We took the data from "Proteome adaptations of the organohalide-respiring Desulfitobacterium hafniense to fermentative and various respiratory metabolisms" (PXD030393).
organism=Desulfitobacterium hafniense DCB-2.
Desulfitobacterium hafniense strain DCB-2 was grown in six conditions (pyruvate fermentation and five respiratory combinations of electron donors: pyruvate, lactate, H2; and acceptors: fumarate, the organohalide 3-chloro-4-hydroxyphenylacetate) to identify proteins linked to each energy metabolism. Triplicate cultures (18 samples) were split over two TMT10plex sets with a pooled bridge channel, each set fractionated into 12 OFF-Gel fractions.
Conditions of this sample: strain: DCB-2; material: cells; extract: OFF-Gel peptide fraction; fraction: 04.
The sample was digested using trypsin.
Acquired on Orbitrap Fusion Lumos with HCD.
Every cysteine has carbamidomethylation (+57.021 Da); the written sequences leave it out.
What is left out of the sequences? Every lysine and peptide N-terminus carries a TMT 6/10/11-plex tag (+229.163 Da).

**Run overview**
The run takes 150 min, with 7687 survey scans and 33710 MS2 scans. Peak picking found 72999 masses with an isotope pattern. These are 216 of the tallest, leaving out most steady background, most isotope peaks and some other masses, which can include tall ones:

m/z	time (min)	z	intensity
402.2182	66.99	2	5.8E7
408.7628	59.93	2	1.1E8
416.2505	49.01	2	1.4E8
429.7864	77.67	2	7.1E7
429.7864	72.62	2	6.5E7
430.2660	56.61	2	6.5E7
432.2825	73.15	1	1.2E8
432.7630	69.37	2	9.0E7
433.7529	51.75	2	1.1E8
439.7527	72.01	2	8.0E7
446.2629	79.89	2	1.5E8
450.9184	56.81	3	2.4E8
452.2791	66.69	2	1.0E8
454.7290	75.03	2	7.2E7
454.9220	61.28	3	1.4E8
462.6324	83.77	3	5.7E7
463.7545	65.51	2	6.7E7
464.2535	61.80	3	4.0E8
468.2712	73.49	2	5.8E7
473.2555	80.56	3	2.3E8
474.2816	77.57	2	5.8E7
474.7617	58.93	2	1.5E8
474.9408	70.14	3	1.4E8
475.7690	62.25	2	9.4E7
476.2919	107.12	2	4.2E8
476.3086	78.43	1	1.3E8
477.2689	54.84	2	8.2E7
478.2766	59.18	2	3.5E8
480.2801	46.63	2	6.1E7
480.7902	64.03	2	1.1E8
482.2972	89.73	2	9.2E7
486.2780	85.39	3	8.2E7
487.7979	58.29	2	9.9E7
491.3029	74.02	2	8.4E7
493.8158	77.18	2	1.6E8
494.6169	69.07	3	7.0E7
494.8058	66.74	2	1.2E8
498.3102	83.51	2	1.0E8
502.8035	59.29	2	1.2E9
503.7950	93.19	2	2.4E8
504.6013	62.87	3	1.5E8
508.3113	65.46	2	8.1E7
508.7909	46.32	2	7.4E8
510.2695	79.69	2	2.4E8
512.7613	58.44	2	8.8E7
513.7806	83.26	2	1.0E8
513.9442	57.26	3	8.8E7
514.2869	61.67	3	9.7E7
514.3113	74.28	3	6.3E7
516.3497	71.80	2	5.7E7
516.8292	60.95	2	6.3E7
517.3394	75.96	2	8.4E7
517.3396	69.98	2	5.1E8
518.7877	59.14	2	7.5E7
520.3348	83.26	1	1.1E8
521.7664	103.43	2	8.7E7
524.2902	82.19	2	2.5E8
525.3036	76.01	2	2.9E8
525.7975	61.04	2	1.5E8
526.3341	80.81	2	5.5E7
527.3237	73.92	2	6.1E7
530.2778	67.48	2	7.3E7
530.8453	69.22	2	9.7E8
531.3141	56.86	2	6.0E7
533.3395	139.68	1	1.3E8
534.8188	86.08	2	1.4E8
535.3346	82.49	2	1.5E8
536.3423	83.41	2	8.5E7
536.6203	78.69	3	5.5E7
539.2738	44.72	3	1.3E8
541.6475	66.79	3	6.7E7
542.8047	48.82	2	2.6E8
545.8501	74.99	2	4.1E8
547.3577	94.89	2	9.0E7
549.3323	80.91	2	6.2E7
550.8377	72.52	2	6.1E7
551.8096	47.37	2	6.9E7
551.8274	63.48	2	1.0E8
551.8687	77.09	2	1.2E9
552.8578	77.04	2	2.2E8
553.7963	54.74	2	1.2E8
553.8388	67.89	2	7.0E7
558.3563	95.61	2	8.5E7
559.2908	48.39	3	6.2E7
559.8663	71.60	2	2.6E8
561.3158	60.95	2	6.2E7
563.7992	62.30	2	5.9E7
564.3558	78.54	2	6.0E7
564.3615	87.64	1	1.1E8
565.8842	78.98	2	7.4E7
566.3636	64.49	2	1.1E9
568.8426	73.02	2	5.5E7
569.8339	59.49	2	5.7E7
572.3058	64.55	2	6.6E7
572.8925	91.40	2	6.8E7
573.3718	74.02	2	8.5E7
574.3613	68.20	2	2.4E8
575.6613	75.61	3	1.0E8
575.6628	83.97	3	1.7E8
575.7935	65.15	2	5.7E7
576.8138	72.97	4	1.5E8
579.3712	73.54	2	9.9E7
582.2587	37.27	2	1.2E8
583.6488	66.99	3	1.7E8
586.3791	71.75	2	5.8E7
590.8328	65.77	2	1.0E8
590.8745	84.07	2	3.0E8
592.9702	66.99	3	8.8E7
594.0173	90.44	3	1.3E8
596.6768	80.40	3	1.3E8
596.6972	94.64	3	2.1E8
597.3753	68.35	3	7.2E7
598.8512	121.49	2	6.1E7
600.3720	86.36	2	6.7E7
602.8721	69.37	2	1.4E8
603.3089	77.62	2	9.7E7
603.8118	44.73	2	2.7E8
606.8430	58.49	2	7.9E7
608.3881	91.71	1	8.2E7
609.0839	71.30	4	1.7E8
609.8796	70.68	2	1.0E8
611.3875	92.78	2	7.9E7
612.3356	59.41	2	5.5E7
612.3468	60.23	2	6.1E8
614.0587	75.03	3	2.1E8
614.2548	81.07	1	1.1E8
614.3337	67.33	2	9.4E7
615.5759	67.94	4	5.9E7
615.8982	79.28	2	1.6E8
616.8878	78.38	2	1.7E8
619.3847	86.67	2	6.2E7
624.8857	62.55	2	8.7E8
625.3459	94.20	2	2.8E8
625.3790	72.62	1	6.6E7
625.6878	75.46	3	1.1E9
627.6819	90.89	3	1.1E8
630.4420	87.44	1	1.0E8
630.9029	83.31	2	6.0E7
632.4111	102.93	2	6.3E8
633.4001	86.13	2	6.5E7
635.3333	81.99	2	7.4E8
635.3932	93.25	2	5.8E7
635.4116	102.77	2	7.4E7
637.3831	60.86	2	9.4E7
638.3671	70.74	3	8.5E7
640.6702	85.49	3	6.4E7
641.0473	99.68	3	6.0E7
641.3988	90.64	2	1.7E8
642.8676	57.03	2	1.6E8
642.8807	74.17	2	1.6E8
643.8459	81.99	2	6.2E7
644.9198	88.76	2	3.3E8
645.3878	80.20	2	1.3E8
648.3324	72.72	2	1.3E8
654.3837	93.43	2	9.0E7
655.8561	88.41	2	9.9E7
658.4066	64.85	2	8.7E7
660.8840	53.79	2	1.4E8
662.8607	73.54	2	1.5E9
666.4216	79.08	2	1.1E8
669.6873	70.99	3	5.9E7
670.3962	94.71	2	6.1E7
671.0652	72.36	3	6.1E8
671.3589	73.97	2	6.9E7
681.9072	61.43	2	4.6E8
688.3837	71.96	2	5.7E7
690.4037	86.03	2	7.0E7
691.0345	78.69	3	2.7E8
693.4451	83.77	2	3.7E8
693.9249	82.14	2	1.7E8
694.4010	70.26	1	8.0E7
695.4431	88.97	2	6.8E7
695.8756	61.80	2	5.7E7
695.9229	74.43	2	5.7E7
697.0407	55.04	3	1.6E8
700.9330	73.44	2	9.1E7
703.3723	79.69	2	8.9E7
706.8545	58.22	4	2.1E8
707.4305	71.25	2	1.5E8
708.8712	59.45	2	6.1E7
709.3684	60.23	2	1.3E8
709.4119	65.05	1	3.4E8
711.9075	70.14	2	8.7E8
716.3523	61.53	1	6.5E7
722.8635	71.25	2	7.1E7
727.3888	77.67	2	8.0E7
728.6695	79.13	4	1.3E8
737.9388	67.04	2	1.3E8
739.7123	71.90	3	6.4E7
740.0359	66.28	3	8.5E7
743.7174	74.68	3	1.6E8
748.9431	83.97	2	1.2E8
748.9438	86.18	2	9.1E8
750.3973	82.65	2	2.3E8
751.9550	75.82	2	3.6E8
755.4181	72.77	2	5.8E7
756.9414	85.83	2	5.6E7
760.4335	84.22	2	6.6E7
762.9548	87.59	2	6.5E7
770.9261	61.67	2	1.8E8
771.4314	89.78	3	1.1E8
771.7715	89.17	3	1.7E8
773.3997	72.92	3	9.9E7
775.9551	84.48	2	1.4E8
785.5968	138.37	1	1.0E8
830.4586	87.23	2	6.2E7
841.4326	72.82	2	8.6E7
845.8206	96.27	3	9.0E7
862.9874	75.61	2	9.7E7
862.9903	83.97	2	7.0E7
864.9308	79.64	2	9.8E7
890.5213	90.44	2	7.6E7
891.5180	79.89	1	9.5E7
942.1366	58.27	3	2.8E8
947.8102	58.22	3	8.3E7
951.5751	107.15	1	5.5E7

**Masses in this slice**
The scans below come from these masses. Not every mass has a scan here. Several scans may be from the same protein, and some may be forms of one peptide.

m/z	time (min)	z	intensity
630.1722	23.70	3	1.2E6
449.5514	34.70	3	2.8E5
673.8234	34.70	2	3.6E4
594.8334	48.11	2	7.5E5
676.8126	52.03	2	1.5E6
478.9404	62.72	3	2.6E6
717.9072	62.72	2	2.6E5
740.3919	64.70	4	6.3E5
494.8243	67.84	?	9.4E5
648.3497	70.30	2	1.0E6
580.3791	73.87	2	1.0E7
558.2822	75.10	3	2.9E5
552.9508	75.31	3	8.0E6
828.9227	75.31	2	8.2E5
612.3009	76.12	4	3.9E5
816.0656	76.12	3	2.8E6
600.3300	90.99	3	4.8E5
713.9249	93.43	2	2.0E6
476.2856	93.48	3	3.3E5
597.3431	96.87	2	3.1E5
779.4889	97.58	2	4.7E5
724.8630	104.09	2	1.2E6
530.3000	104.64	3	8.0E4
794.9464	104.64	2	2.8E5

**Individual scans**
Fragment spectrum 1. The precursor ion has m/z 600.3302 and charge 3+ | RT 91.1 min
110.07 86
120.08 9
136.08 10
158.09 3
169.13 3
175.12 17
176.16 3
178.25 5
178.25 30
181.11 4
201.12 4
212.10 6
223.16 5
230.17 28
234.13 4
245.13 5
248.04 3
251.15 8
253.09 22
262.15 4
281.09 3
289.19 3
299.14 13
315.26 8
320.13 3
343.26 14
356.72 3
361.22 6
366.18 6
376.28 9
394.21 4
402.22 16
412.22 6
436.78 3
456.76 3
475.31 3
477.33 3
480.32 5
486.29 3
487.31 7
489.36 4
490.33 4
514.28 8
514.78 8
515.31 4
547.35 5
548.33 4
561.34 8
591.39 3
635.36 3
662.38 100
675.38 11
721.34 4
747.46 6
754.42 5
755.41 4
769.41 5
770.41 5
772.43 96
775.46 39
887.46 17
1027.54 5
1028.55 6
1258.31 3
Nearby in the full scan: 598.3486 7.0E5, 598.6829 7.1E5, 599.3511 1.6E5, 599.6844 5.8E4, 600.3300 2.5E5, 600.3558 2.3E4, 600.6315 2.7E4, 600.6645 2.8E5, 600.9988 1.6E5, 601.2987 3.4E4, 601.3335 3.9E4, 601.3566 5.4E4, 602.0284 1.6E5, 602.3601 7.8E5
Best match: IFGDLHDPNSLVSR
Certainty: very high
Protein: 4Fe-4S ferredoxin iron-sulfur binding domain protein (Dhaf_4783, B8FZ26)
Annotation:
imm. H	110.07
imm. F	120.08
y1-NH3	158.09
y1	175.12
internal SL	201.12
internal PN	212.10
internal LH-CO	223.16
whole tag	230.17
y2-NH3	245.13
internal LH	251.15
internal HD	253.09
y2	262.15
internal PNS	299.14
a1	315.26
internal FGD	320.13
b1	343.26
y3	361.22
internal DLH	366.18
internal PNSL	412.22
b6++	456.76
b2	490.33
b7++	514.28
b7++ M+1	514.78
b3	547.35
y5	561.34
b4	662.38
y6	675.38
a5	747.46
y7-H2O	754.42
y7-NH3	755.41
b12++	769.41
y7	772.43
b5	775.46
y8	887.46
b7	1027.54
b7 M+1	1028.55

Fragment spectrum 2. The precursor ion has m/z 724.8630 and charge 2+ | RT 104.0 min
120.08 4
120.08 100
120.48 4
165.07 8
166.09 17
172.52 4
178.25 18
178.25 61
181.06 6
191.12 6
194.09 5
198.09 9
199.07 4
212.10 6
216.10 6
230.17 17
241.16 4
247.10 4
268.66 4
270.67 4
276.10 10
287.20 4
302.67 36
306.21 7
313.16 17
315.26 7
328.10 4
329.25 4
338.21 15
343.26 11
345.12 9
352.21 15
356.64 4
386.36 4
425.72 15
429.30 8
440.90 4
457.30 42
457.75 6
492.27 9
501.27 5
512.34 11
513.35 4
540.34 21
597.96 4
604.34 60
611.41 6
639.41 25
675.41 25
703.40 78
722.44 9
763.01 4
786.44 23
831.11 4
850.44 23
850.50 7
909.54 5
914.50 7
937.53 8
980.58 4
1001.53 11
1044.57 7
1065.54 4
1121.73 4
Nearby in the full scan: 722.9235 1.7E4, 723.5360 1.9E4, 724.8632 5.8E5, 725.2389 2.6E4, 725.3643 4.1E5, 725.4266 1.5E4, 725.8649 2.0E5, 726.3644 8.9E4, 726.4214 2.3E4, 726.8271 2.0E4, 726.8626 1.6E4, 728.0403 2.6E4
Best match: unidentified

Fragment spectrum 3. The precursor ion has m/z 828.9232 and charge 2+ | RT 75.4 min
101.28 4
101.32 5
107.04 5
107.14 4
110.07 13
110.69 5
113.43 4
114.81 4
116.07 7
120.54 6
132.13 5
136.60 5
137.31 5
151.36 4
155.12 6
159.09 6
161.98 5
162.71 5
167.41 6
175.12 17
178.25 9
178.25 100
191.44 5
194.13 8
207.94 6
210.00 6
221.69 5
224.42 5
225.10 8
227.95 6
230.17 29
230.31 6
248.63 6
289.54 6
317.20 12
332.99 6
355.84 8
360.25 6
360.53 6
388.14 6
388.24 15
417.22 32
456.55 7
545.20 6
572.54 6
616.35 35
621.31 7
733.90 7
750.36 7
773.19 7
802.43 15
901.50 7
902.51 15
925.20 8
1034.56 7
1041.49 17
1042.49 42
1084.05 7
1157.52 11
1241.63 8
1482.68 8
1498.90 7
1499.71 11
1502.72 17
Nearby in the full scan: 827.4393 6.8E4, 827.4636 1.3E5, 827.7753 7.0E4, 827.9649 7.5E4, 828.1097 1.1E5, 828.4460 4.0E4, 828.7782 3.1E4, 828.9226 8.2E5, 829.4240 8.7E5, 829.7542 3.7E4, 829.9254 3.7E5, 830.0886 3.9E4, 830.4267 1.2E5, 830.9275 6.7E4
Best match: SALDWVSHDQNR
Certainty: very high
Protein: Hydrogenase large subunit domain protein (Dhaf_0996, B8FYG9)
Annotation:
imm. H	110.07
imm. W	159.09
y1	175.12
whole tag	230.17
b1	317.20
a2	360.25
b2	388.24
y3	417.22
b4	616.35
b5	802.43
b6	901.50
y8	1041.49

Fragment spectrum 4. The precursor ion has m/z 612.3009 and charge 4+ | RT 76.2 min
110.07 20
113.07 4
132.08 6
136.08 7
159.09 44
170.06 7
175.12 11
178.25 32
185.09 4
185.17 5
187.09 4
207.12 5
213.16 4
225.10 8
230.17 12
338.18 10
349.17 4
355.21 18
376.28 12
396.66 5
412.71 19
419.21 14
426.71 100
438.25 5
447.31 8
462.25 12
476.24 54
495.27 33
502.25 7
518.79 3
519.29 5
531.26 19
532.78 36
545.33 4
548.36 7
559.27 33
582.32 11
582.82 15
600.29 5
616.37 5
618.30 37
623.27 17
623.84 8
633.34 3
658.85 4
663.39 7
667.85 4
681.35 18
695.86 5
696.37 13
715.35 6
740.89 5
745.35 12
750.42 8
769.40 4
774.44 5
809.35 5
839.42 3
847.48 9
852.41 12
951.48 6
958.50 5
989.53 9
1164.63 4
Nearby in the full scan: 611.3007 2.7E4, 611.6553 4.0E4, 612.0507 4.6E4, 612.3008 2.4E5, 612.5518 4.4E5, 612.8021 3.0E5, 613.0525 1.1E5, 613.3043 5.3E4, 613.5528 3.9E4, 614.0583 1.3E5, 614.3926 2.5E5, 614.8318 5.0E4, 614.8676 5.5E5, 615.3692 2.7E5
Best match: DADSPHVIVTSGAGTWGM[Oxidation]PM[Oxidation]R
Certainty: very high
Protein: Metallophosphoesterase (Dhaf_3376, B8G2P4)
Annotation:
imm. H	110.07
imm. W	159.09
y1	175.12
internal SP	185.09
internal VI-CO	185.17
internal VI	213.16
whole tag	230.17
y3-CH4SO	355.21
y6-NH3++	396.66
y3	419.21
b6++	426.71
b7++	476.24
y4-CH4SO	502.25
b3	531.26
b8++	532.78
y5-CH4SO	559.27
b9++	582.32
b9++ M+1	582.82
b4-H2O	600.29
b4	618.30
y5	623.27
b10-H2O++	623.84
b12-H2O++	695.86
b5	715.35
y6-CH4SO	745.35
y6	809.35
b6	852.41
b7	951.48

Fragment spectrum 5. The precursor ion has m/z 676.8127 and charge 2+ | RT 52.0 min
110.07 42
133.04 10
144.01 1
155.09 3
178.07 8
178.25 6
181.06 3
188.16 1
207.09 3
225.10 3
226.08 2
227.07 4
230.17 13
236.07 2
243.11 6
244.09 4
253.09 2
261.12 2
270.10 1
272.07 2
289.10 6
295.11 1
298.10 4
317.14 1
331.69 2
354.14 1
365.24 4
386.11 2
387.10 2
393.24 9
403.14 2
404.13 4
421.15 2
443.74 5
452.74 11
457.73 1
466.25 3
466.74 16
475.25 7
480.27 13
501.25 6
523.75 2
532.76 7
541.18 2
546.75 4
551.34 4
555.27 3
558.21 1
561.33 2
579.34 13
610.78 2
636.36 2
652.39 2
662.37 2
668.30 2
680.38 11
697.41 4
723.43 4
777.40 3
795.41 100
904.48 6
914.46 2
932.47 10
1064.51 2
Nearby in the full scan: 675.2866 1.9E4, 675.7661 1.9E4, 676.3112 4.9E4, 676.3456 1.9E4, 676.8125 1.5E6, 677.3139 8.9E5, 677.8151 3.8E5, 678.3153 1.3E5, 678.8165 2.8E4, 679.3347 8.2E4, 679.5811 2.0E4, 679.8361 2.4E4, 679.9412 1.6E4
Best match: YSVTDHCQN
Certainty: very high
Protein: Hydrogenase large subunit domain protein (Dhaf_0996, B8FYG9)
Annotation:
imm. H	110.07
imm. C(cam)	133.04
internal DH-CO	225.10
whole tag	230.17
y2-H2O	243.11
y2-NH3	244.09
internal DH	253.09
y2	261.12
internal HC-CO	270.10
internal CQ	289.10
internal HC	298.10
internal TDH	354.14
a1	365.24
b1	393.24
y3-H2O	403.14
y3-NH3	404.13
y3	421.15
b6-H2O++	457.73
b6++	466.74
b2	480.27
y4-NH3	541.18
b7++	546.75
a3	551.34
y4	558.21
b3-H2O	561.33
b3	579.34
b8++	610.78
a4	652.39
b4-H2O	662.37
precursor-NH3++	668.30
b4	680.38
b5-H2O	777.40
b5	795.41
a6	904.48
b6-H2O	914.46
b6	932.47

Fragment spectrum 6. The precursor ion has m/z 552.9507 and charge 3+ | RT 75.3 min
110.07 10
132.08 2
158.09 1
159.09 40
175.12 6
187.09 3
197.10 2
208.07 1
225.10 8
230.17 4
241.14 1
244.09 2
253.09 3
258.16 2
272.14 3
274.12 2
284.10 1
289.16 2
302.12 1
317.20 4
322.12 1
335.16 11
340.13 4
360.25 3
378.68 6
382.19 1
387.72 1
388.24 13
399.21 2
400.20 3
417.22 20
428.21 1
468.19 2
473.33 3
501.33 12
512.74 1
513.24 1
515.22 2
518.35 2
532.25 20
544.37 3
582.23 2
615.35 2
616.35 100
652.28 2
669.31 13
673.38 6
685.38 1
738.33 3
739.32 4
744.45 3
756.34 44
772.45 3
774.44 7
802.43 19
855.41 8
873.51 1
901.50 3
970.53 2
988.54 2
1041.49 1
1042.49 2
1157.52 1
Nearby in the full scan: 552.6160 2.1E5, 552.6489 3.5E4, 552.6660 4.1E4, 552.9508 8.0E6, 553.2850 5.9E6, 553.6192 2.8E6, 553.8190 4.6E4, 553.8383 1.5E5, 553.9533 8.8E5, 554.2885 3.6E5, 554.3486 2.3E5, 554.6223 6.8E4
The same neutral mass as scan 3, at another charge and at about the same time. Recurring here: scan 3's b1, b2, b4, b5, b6, y1, y3 and y8.
Best match: SALDWVSHDQNR
Certainty: very high
Protein: Hydrogenase large subunit domain protein (Dhaf_0996, B8FYG9)
Annotation:
imm. H	110.07
y1-NH3	158.09
imm. W	159.09
y1	175.12
internal SH-CO	197.10
internal SH	225.10
whole tag	230.17
internal DQ	244.09
internal HD	253.09
y2-NH3	272.14
internal DW-CO	274.12
y2	289.16
internal DW	302.12
b1	317.20
internal SHD-H2O	322.12
y5++	335.16
internal SHD	340.13
a2	360.25
y6++	378.68
b2	388.24
y3-H2O	399.21
y3-NH3	400.20
y3	417.22
y7++	428.21
internal SHDQ	468.19
a3	473.33
b3	501.33
y8-NH3++	512.74
y8-NH3++ M+1	513.24
y4-NH3	515.22
y4	532.25
b4	616.35
y5-NH3	652.28
y5	669.31
y6-H2O	738.33
y6-NH3	739.32
y6	756.34
a5	774.44
b5	802.43
y7	855.41
a6	873.51
b6	901.50
b7-H2O	970.53
b7	988.54
y8	1041.49
y8 M+1	1042.49

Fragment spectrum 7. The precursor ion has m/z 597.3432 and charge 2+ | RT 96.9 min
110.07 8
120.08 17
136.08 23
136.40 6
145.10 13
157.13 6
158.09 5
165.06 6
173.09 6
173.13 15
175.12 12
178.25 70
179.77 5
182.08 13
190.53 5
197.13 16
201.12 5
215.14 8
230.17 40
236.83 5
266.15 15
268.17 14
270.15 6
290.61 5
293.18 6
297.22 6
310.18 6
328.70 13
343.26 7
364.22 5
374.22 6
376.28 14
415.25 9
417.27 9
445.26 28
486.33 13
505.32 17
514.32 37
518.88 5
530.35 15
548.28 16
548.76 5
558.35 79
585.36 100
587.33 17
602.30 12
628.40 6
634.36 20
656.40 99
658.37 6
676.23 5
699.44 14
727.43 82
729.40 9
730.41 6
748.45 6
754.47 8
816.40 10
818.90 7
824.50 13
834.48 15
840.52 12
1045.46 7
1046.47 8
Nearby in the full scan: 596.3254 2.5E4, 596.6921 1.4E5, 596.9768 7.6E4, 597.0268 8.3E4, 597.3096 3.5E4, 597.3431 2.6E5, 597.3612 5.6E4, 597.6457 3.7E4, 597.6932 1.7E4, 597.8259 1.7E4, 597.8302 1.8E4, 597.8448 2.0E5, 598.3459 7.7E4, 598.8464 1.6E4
Best match: AGGVAAALTAY
Certainty: very high
Protein: Hydrogenase large subunit domain protein (Dhaf_0996, B8FYG9)
Annotation:
imm. Y	136.08
y1	182.08
whole tag	230.17
b3	415.25
a4	486.33
b4	514.32
b5	585.36
a6	628.40
b6	656.40
a7	699.44
b7	727.43
b8	840.52

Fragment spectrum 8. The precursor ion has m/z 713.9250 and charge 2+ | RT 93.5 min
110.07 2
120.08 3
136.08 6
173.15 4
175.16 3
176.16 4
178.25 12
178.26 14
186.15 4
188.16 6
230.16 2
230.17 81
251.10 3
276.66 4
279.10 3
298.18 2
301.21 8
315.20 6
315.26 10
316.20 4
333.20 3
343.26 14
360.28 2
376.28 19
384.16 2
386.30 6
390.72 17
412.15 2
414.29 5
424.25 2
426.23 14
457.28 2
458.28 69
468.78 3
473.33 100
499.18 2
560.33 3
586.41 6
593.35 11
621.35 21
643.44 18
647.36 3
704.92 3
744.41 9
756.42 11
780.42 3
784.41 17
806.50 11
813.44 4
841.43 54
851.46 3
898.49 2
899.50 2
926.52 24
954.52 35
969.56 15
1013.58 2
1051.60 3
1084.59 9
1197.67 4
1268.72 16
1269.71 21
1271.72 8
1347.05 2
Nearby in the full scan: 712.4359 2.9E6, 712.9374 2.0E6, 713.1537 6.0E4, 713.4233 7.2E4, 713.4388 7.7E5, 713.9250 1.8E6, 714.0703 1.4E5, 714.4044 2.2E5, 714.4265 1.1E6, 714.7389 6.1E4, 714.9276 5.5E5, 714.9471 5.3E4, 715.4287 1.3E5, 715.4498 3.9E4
Best match: LDYYGLPK
Certainty: very high
Protein: Cobyrinic acid ac-diamide synthase (Dhaf_1984, B8FRA9)
Annotation:
imm. Y	136.08
whole tag	230.17
internal DY-CO	251.10
internal DY	279.10
a1	315.26
b1	343.26
y1	376.28
internal YYG	384.16
b2	458.28
y2	473.33
internal DYYG	499.18
y3	586.41
a3	593.35
b3	621.35
y4	643.44
precursor-H2O++	704.92
a4	756.42
b4	784.41
y5	806.50
a5	813.44
b5	841.43
a6	926.52
b6	954.52
y6	969.56
y7	1084.59

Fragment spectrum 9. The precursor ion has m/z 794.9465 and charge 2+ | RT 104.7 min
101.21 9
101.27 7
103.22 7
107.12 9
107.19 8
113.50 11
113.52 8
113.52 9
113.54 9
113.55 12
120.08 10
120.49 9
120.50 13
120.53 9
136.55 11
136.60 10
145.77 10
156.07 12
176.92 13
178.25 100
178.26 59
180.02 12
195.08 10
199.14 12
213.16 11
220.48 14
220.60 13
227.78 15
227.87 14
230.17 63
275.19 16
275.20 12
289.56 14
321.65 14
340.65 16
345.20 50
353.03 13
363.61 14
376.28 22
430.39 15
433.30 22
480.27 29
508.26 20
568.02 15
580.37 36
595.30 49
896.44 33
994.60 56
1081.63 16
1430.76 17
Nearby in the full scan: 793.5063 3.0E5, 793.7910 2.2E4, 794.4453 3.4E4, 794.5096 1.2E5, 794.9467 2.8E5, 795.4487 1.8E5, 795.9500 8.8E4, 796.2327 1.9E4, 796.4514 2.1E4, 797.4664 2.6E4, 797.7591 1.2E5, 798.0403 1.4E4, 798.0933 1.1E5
Best match: DYSPGFLFGK
Certainty: very high
Protein: Peptidase U32 (Dhaf_3558, B8FQB5)
Annotation:
imm. F	120.08
whole tag	230.17
b1	345.20
y1	376.28
y2	433.30
a2	480.27
b2	508.26
y3	580.37
b3	595.30
b6	896.44
y7	994.60
y8	1081.63

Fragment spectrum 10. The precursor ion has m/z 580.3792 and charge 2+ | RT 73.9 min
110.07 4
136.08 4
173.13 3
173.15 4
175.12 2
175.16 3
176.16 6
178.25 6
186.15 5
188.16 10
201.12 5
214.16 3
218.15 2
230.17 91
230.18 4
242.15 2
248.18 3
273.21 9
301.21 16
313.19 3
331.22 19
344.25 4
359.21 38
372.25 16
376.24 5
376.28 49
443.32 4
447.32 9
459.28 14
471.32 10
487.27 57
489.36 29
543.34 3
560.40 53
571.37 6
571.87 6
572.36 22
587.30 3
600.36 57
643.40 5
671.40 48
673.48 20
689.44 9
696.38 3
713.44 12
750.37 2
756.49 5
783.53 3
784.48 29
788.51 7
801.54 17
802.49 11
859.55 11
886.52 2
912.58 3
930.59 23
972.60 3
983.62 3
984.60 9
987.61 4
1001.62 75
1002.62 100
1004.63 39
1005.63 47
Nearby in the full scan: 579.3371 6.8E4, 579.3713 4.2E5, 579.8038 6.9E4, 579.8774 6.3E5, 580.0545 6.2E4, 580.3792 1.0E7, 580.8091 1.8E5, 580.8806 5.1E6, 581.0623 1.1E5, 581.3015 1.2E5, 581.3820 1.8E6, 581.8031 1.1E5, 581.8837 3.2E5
Best match: AAVELAK
Certainty: very high
Protein: ATP-dependent protease subunit HslV (hslV, B8FRG9)
Annotation:
whole tag	230.17
a1	273.21
b1	301.21
a2	344.25
b2	372.25
y1	376.28
a3	443.32
y2	447.32
b3	471.32
y3	560.40
precursor-H2O++	571.37
precursor-NH3++	571.87
a4	572.36
b4	600.36
y4	689.44
b5	713.44
a6	756.49
b6	784.48
y5	788.51
y6	859.55

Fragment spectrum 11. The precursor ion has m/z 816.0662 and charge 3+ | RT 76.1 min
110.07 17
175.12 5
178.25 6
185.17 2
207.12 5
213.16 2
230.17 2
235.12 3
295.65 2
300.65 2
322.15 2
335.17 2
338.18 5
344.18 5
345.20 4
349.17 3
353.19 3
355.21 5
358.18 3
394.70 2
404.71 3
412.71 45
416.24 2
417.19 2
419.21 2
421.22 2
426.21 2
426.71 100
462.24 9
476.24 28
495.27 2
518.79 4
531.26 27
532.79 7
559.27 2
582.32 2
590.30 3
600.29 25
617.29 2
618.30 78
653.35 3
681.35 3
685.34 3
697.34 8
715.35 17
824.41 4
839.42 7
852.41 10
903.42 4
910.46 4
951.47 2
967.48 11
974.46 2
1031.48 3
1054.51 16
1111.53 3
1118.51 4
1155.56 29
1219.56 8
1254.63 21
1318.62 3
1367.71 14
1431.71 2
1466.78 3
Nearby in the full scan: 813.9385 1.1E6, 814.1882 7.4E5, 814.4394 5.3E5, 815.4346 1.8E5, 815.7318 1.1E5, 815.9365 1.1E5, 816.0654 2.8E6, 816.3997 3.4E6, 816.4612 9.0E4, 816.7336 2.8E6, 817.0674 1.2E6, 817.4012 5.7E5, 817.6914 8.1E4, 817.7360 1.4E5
The same neutral mass as scan 4, in a different charge state and at about the same time. The peaks in common include that scan's b6, b6++, b7, b7++, b8++, b9++, y1 and y3.
Best match: DADSPHVIVTSGAGTWGM[Oxidation]PM[Oxidation]R
Certainty: very high
Protein: Metallophosphoesterase (Dhaf_3376, B8G2P4)
Annotation:
imm. H	110.07
y1	175.12
internal VI-CO	185.17
internal PH-CO	207.12
internal VI	213.16
whole tag	230.17
internal PH	235.12
y2	322.15
b1	345.20
y3-CH4SO	355.21
b2	416.24
y3	419.21
internal SPHV	421.22
b6++	426.71
b7++	476.24
b3	531.26
b8++	532.79
y5-CH4SO	559.27
b9++	582.32
a4	590.30
b4-H2O	600.29
b4	618.30
b5-H2O	697.34
b5	715.35
a6	824.41
b6	852.41
y8-CH4SO	903.42
b7	951.47
y9-CH4SO	974.46
y10-CH4SO	1031.48
y11-CH4SO	1118.51
y12-CH4SO	1219.56
y13-CH4SO	1318.62
y14-CH4SO	1431.71

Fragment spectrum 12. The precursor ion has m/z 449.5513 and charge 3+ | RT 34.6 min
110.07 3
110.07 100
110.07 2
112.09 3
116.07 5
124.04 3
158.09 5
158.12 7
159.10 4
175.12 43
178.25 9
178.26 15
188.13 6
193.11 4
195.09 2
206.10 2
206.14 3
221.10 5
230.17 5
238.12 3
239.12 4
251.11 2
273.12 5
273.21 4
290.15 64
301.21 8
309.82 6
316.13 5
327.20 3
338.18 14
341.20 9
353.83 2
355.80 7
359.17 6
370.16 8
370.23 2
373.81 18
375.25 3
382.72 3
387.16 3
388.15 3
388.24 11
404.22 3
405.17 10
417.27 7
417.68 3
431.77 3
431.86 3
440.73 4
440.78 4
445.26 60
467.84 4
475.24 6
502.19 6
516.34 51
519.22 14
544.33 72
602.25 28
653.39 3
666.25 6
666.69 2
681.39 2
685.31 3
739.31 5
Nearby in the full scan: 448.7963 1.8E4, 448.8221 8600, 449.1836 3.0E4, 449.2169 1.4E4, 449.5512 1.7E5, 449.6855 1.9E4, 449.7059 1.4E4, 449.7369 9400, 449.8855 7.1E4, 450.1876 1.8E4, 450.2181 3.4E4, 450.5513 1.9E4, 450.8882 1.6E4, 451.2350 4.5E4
Best match: ASGVHM[Oxidation]NN[Deamidated]DR
Certainty: very high
Protein: ABC transporter related (Dhaf_2830, B8FXD5)
Annotation:
imm. H	110.07
imm. R-NH3	112.09
y1-NH3	158.09
y1	175.12
whole tag	230.17
y2-NH3	273.12
a1	273.21
y2	290.15
b1	301.21
b5++	341.20
b2-H2O	370.23
y3-H2O	387.16
y3-NH3	388.15
b2	388.24
y3	405.17
a3	417.27
b3	445.26
y4-NH3	502.19
a4	516.34
y4	519.22
b4	544.33
y5-CH4SO	602.25
a5	653.39
y5	666.25
b5	681.39
y6-CH4SO	739.31

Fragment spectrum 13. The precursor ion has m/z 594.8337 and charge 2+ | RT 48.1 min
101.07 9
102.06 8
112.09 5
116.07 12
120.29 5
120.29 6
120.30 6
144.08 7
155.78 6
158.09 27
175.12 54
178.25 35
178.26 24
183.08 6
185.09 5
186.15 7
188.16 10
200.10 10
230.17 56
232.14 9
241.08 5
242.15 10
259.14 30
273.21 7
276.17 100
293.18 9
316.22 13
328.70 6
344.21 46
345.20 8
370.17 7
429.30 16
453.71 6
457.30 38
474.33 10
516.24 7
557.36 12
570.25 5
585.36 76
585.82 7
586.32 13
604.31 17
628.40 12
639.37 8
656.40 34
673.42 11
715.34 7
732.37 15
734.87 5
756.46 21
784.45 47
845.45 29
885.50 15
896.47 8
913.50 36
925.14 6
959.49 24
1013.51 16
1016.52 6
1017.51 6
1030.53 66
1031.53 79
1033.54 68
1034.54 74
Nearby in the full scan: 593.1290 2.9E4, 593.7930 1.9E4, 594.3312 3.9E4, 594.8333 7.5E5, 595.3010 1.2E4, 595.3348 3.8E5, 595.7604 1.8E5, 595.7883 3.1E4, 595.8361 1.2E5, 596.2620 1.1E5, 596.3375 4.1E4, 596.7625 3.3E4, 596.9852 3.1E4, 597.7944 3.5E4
Best match: NLQAQETR
Certainty: very high
Protein: DUF4349 domain-containing protein (Dhaf_2837, B8FXE2)
Annotation:
imm. Q	101.07
imm. E	102.06
imm. R-NH3	112.09
y1-NH3	158.09
y1	175.12
internal QA	200.10
whole tag	230.17
internal LQ	242.15
y2-NH3	259.14
y2	276.17
a1	316.22
b1	344.21
a2	429.30
b2	457.30
y4-NH3	516.24
a3	557.36
b3	585.36
precursor-H2O++	585.82
precursor-NH3++	586.32
y5	604.31
a4	628.40
b4-NH3	639.37
b4	656.40
y6-NH3	715.34
y6	732.37
a5	756.46
b5	784.45
y7	845.45
a6	885.50
b6-NH3	896.47
b6	913.50

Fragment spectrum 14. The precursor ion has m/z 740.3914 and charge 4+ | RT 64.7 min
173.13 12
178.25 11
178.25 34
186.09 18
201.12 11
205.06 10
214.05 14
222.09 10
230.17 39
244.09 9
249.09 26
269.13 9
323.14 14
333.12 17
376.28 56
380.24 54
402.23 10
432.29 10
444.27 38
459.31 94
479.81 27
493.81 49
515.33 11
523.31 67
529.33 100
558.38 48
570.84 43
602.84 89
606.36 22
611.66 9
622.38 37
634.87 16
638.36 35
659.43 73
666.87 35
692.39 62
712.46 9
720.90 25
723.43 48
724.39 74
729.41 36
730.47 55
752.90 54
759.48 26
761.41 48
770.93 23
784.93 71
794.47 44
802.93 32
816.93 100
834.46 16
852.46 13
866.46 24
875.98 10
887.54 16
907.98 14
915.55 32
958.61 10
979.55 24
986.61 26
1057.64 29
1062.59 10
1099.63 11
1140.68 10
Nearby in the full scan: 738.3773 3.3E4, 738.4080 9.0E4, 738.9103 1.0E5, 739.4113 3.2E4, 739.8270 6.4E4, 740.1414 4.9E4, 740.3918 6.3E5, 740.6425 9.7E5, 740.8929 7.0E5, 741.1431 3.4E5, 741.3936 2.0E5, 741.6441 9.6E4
Best match: KGDQVAM[Oxidation]AGDGQVTMGQATVM[Dioxidation]K
Certainty: low
Runners-up: KGDQVAM[Oxidation]AGDGQVTM[Dioxidation]GQATVMK (very low)
These differ only in where the modification sits.
Protein: ATP-dependent protease subunit HslV (hslV, B8FRG9)
Annotation (top candidate):
whole tag	230.17
internal AGD	244.09
y1	376.28
b3++	380.24
b4++	444.27
b5++	493.81
b6++	529.33
b7++	602.84
b9++	666.87
b10++	724.39
b11++	752.90
b3	759.48
b12++	816.93
b13++	866.46
b4	887.54
b14-H2O++	907.98
a5	958.61
b5	986.61
b6	1057.64
b7-CH4SO	1140.68

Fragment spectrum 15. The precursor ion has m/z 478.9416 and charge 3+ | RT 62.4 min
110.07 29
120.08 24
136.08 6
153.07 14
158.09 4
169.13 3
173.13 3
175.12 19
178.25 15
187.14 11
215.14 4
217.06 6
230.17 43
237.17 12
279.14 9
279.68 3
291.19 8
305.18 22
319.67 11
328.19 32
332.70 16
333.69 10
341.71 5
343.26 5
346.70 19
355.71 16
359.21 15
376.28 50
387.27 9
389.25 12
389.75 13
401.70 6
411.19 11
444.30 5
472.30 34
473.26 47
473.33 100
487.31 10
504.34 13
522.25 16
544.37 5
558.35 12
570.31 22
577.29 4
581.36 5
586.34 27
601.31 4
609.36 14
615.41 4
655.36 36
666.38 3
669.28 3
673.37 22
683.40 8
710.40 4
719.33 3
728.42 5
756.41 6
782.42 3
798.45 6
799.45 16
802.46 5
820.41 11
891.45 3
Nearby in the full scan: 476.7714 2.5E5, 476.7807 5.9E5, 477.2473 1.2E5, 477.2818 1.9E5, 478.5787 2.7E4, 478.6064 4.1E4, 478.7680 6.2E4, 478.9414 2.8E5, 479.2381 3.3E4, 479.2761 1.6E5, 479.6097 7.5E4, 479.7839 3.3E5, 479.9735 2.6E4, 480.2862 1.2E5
Best match: ENISM[Oxidation]AAPK
Certainty: very high
Protein: DUF4349 domain-containing protein (Dhaf_2837, B8FXE2)
Annotation:
whole tag	230.17
y2++	237.17
b1	359.21
y1	376.28
b2	473.26
y2	473.33
y3	544.37
a3	558.35
b3	586.34
y4	615.41
b4-H2O	655.36
b4	673.37
b5-CH4SO	756.41
b5	820.41
b6	891.45

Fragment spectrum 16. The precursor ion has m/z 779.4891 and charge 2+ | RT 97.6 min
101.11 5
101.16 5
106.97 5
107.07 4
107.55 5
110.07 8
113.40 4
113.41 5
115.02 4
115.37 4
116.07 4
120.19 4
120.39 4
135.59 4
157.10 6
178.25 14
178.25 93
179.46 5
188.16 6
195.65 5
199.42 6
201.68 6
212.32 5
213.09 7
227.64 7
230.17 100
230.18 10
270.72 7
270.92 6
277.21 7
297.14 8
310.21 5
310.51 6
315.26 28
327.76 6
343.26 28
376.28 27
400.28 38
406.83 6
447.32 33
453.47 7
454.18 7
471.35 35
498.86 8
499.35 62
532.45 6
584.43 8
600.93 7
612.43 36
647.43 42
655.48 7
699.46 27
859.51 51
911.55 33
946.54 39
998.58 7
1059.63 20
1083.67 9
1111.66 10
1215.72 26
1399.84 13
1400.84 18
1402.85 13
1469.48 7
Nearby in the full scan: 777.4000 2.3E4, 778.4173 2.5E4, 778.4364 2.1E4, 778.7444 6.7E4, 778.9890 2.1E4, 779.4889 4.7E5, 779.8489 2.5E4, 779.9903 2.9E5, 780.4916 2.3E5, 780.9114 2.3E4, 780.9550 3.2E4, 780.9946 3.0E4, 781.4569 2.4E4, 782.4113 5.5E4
Best match: IGVLSPDSLAK
Certainty: very high
Protein: Sec-independent protein translocase protein TatC (tatC, B8G2N1)
Annotation:
internal GV	157.10
internal PD	213.09
whole tag	230.17
a1	315.26
b1	343.26
y1	376.28
b2	400.28
y2	447.32
a3	471.35
b3	499.35
a4	584.43
b4	612.43
y4	647.43
b5	699.46
y6	859.51
b7	911.55
y7	946.54
b8	998.58
y8	1059.63
a9	1083.67
b9	1111.66
y10	1215.72

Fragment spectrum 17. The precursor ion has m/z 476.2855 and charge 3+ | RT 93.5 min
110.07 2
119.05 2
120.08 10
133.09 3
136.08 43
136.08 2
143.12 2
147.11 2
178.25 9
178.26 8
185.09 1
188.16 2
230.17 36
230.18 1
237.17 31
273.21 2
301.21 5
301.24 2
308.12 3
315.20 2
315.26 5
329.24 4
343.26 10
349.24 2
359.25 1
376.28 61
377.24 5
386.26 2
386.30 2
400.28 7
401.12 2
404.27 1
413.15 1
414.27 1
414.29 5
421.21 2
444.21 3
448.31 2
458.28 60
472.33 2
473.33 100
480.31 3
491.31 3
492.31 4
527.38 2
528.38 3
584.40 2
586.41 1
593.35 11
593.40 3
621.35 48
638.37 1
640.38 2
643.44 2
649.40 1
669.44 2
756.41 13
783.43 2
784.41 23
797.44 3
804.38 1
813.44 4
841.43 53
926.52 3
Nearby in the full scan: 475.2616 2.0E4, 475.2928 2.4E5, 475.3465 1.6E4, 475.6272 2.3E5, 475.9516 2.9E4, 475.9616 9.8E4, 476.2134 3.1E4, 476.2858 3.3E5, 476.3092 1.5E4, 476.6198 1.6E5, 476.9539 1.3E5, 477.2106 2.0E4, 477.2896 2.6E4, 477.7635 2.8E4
The same neutral mass as scan 8, at another charge and at about the same time. Shared peaks include that scan's b1, b2, b3, b4, b5, y1, y2 and y4.
Best match: LDYYGLPK
Certainty: very high
Protein: Cobyrinic acid ac-diamide synthase (Dhaf_1984, B8FRA9)
Annotation:
imm. Y	136.08
whole tag	230.17
y2++	237.17
a1	315.26
b1	343.26
y1-NH3	359.25
y1	376.28
b2	458.28
y2	473.33
a3	593.35
b3	621.35
y4	643.44
a4	756.41
b4	784.41
a5	813.44
b5	841.43

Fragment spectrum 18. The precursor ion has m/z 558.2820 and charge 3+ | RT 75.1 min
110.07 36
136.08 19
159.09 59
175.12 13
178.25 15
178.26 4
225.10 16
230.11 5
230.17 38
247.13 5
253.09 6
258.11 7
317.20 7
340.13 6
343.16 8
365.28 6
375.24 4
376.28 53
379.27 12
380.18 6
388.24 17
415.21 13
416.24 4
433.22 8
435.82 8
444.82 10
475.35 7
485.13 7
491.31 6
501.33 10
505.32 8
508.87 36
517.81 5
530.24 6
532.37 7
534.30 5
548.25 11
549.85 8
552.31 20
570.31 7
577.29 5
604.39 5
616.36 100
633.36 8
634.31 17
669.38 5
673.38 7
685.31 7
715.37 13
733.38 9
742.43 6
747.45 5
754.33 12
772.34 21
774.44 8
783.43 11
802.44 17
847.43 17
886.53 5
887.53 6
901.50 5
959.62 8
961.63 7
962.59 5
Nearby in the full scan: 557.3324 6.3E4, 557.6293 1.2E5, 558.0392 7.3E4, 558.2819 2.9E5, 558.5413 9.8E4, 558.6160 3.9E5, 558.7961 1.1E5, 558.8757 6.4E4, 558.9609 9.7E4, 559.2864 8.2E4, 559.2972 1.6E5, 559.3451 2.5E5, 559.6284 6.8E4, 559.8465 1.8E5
Best match: unidentified

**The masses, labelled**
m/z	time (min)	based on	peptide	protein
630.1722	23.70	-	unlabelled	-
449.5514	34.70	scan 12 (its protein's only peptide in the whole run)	ASGVHM[Oxidation]NN[Deamidated]DR	ABC transporter related (B8FXD5) (rests on one peptide)
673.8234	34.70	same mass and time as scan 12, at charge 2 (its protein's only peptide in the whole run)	ASGVHM[Oxidation]NN[Deamidated]DR	ABC transporter related (B8FXD5) (rests on one peptide)
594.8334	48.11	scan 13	NLQAQETR	DUF4349 domain-containing protein (B8FXE2)
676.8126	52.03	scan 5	YSVTDHCQN	Hydrogenase large subunit domain protein (B8FYG9)
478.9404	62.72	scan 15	ENISM[Oxidation]AAPK	DUF4349 domain-containing protein (B8FXE2)
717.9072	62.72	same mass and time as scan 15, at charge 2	ENISM[Oxidation]AAPK	DUF4349 domain-containing protein (B8FXE2)
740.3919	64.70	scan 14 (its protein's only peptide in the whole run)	KGDQVAM[Oxidation]AGDGQVTMGQATVM[Dioxidation]K (site uncertain)	hslV (rests on one peptide)
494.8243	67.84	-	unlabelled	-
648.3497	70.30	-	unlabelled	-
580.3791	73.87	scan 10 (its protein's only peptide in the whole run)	AAVELAK	hslV (rests on one peptide)
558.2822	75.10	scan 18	unlabelled	-
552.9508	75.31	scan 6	SALDWVSHDQNR	Hydrogenase large subunit domain protein (B8FYG9)
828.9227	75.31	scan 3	SALDWVSHDQNR	Hydrogenase large subunit domain protein (B8FYG9)
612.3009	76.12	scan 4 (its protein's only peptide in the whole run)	DADSPHVIVTSGAGTWGM[Oxidation]PM[Oxidation]R	Metallophosphoesterase (B8G2P4) (rests on one peptide)
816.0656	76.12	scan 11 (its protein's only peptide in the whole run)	DADSPHVIVTSGAGTWGM[Oxidation]PM[Oxidation]R	Metallophosphoesterase (B8G2P4) (rests on one peptide)
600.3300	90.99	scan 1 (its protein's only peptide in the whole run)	IFGDLHDPNSLVSR	4Fe-4S ferredoxin iron-sulfur binding domain protein (B8FZ26) (rests on one peptide)
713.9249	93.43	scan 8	LDYYGLPK	Cobyrinic acid ac-diamide synthase (B8FRA9)
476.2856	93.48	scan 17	LDYYGLPK	Cobyrinic acid ac-diamide synthase (B8FRA9)
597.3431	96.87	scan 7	AGGVAAALTAY	Hydrogenase large subunit domain protein (B8FYG9)
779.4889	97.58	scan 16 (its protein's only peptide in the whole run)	IGVLSPDSLAK	tatC (rests on one peptide)
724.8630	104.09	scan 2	unlabelled	-
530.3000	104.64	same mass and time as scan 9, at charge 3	DYSPGFLFGK	Peptidase U32 (B8FQB5)
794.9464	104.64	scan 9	DYSPGFLFGK	Peptidase U32 (B8FQB5)

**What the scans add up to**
- Scans 3, 5, 6 and 7: 3 peptides of Hydrogenase large subunit domain protein (Dhaf_0996, B8FYG9). These scans cover residues 16-27, 87-95 and 374-384 of its 454 residues.
- Scans 10 and 14: 2 peptides of ATP-dependent protease subunit HslV (hslV, B8FRG9). These scans cover residues 12-33 and 79-85 of its 176 residues.
- Scans 13 and 15: 2 peptides of DUF4349 domain-containing protein (Dhaf_2837, B8FXE2). These scans cover residues 139-147 and 307-314 of its 439 residues.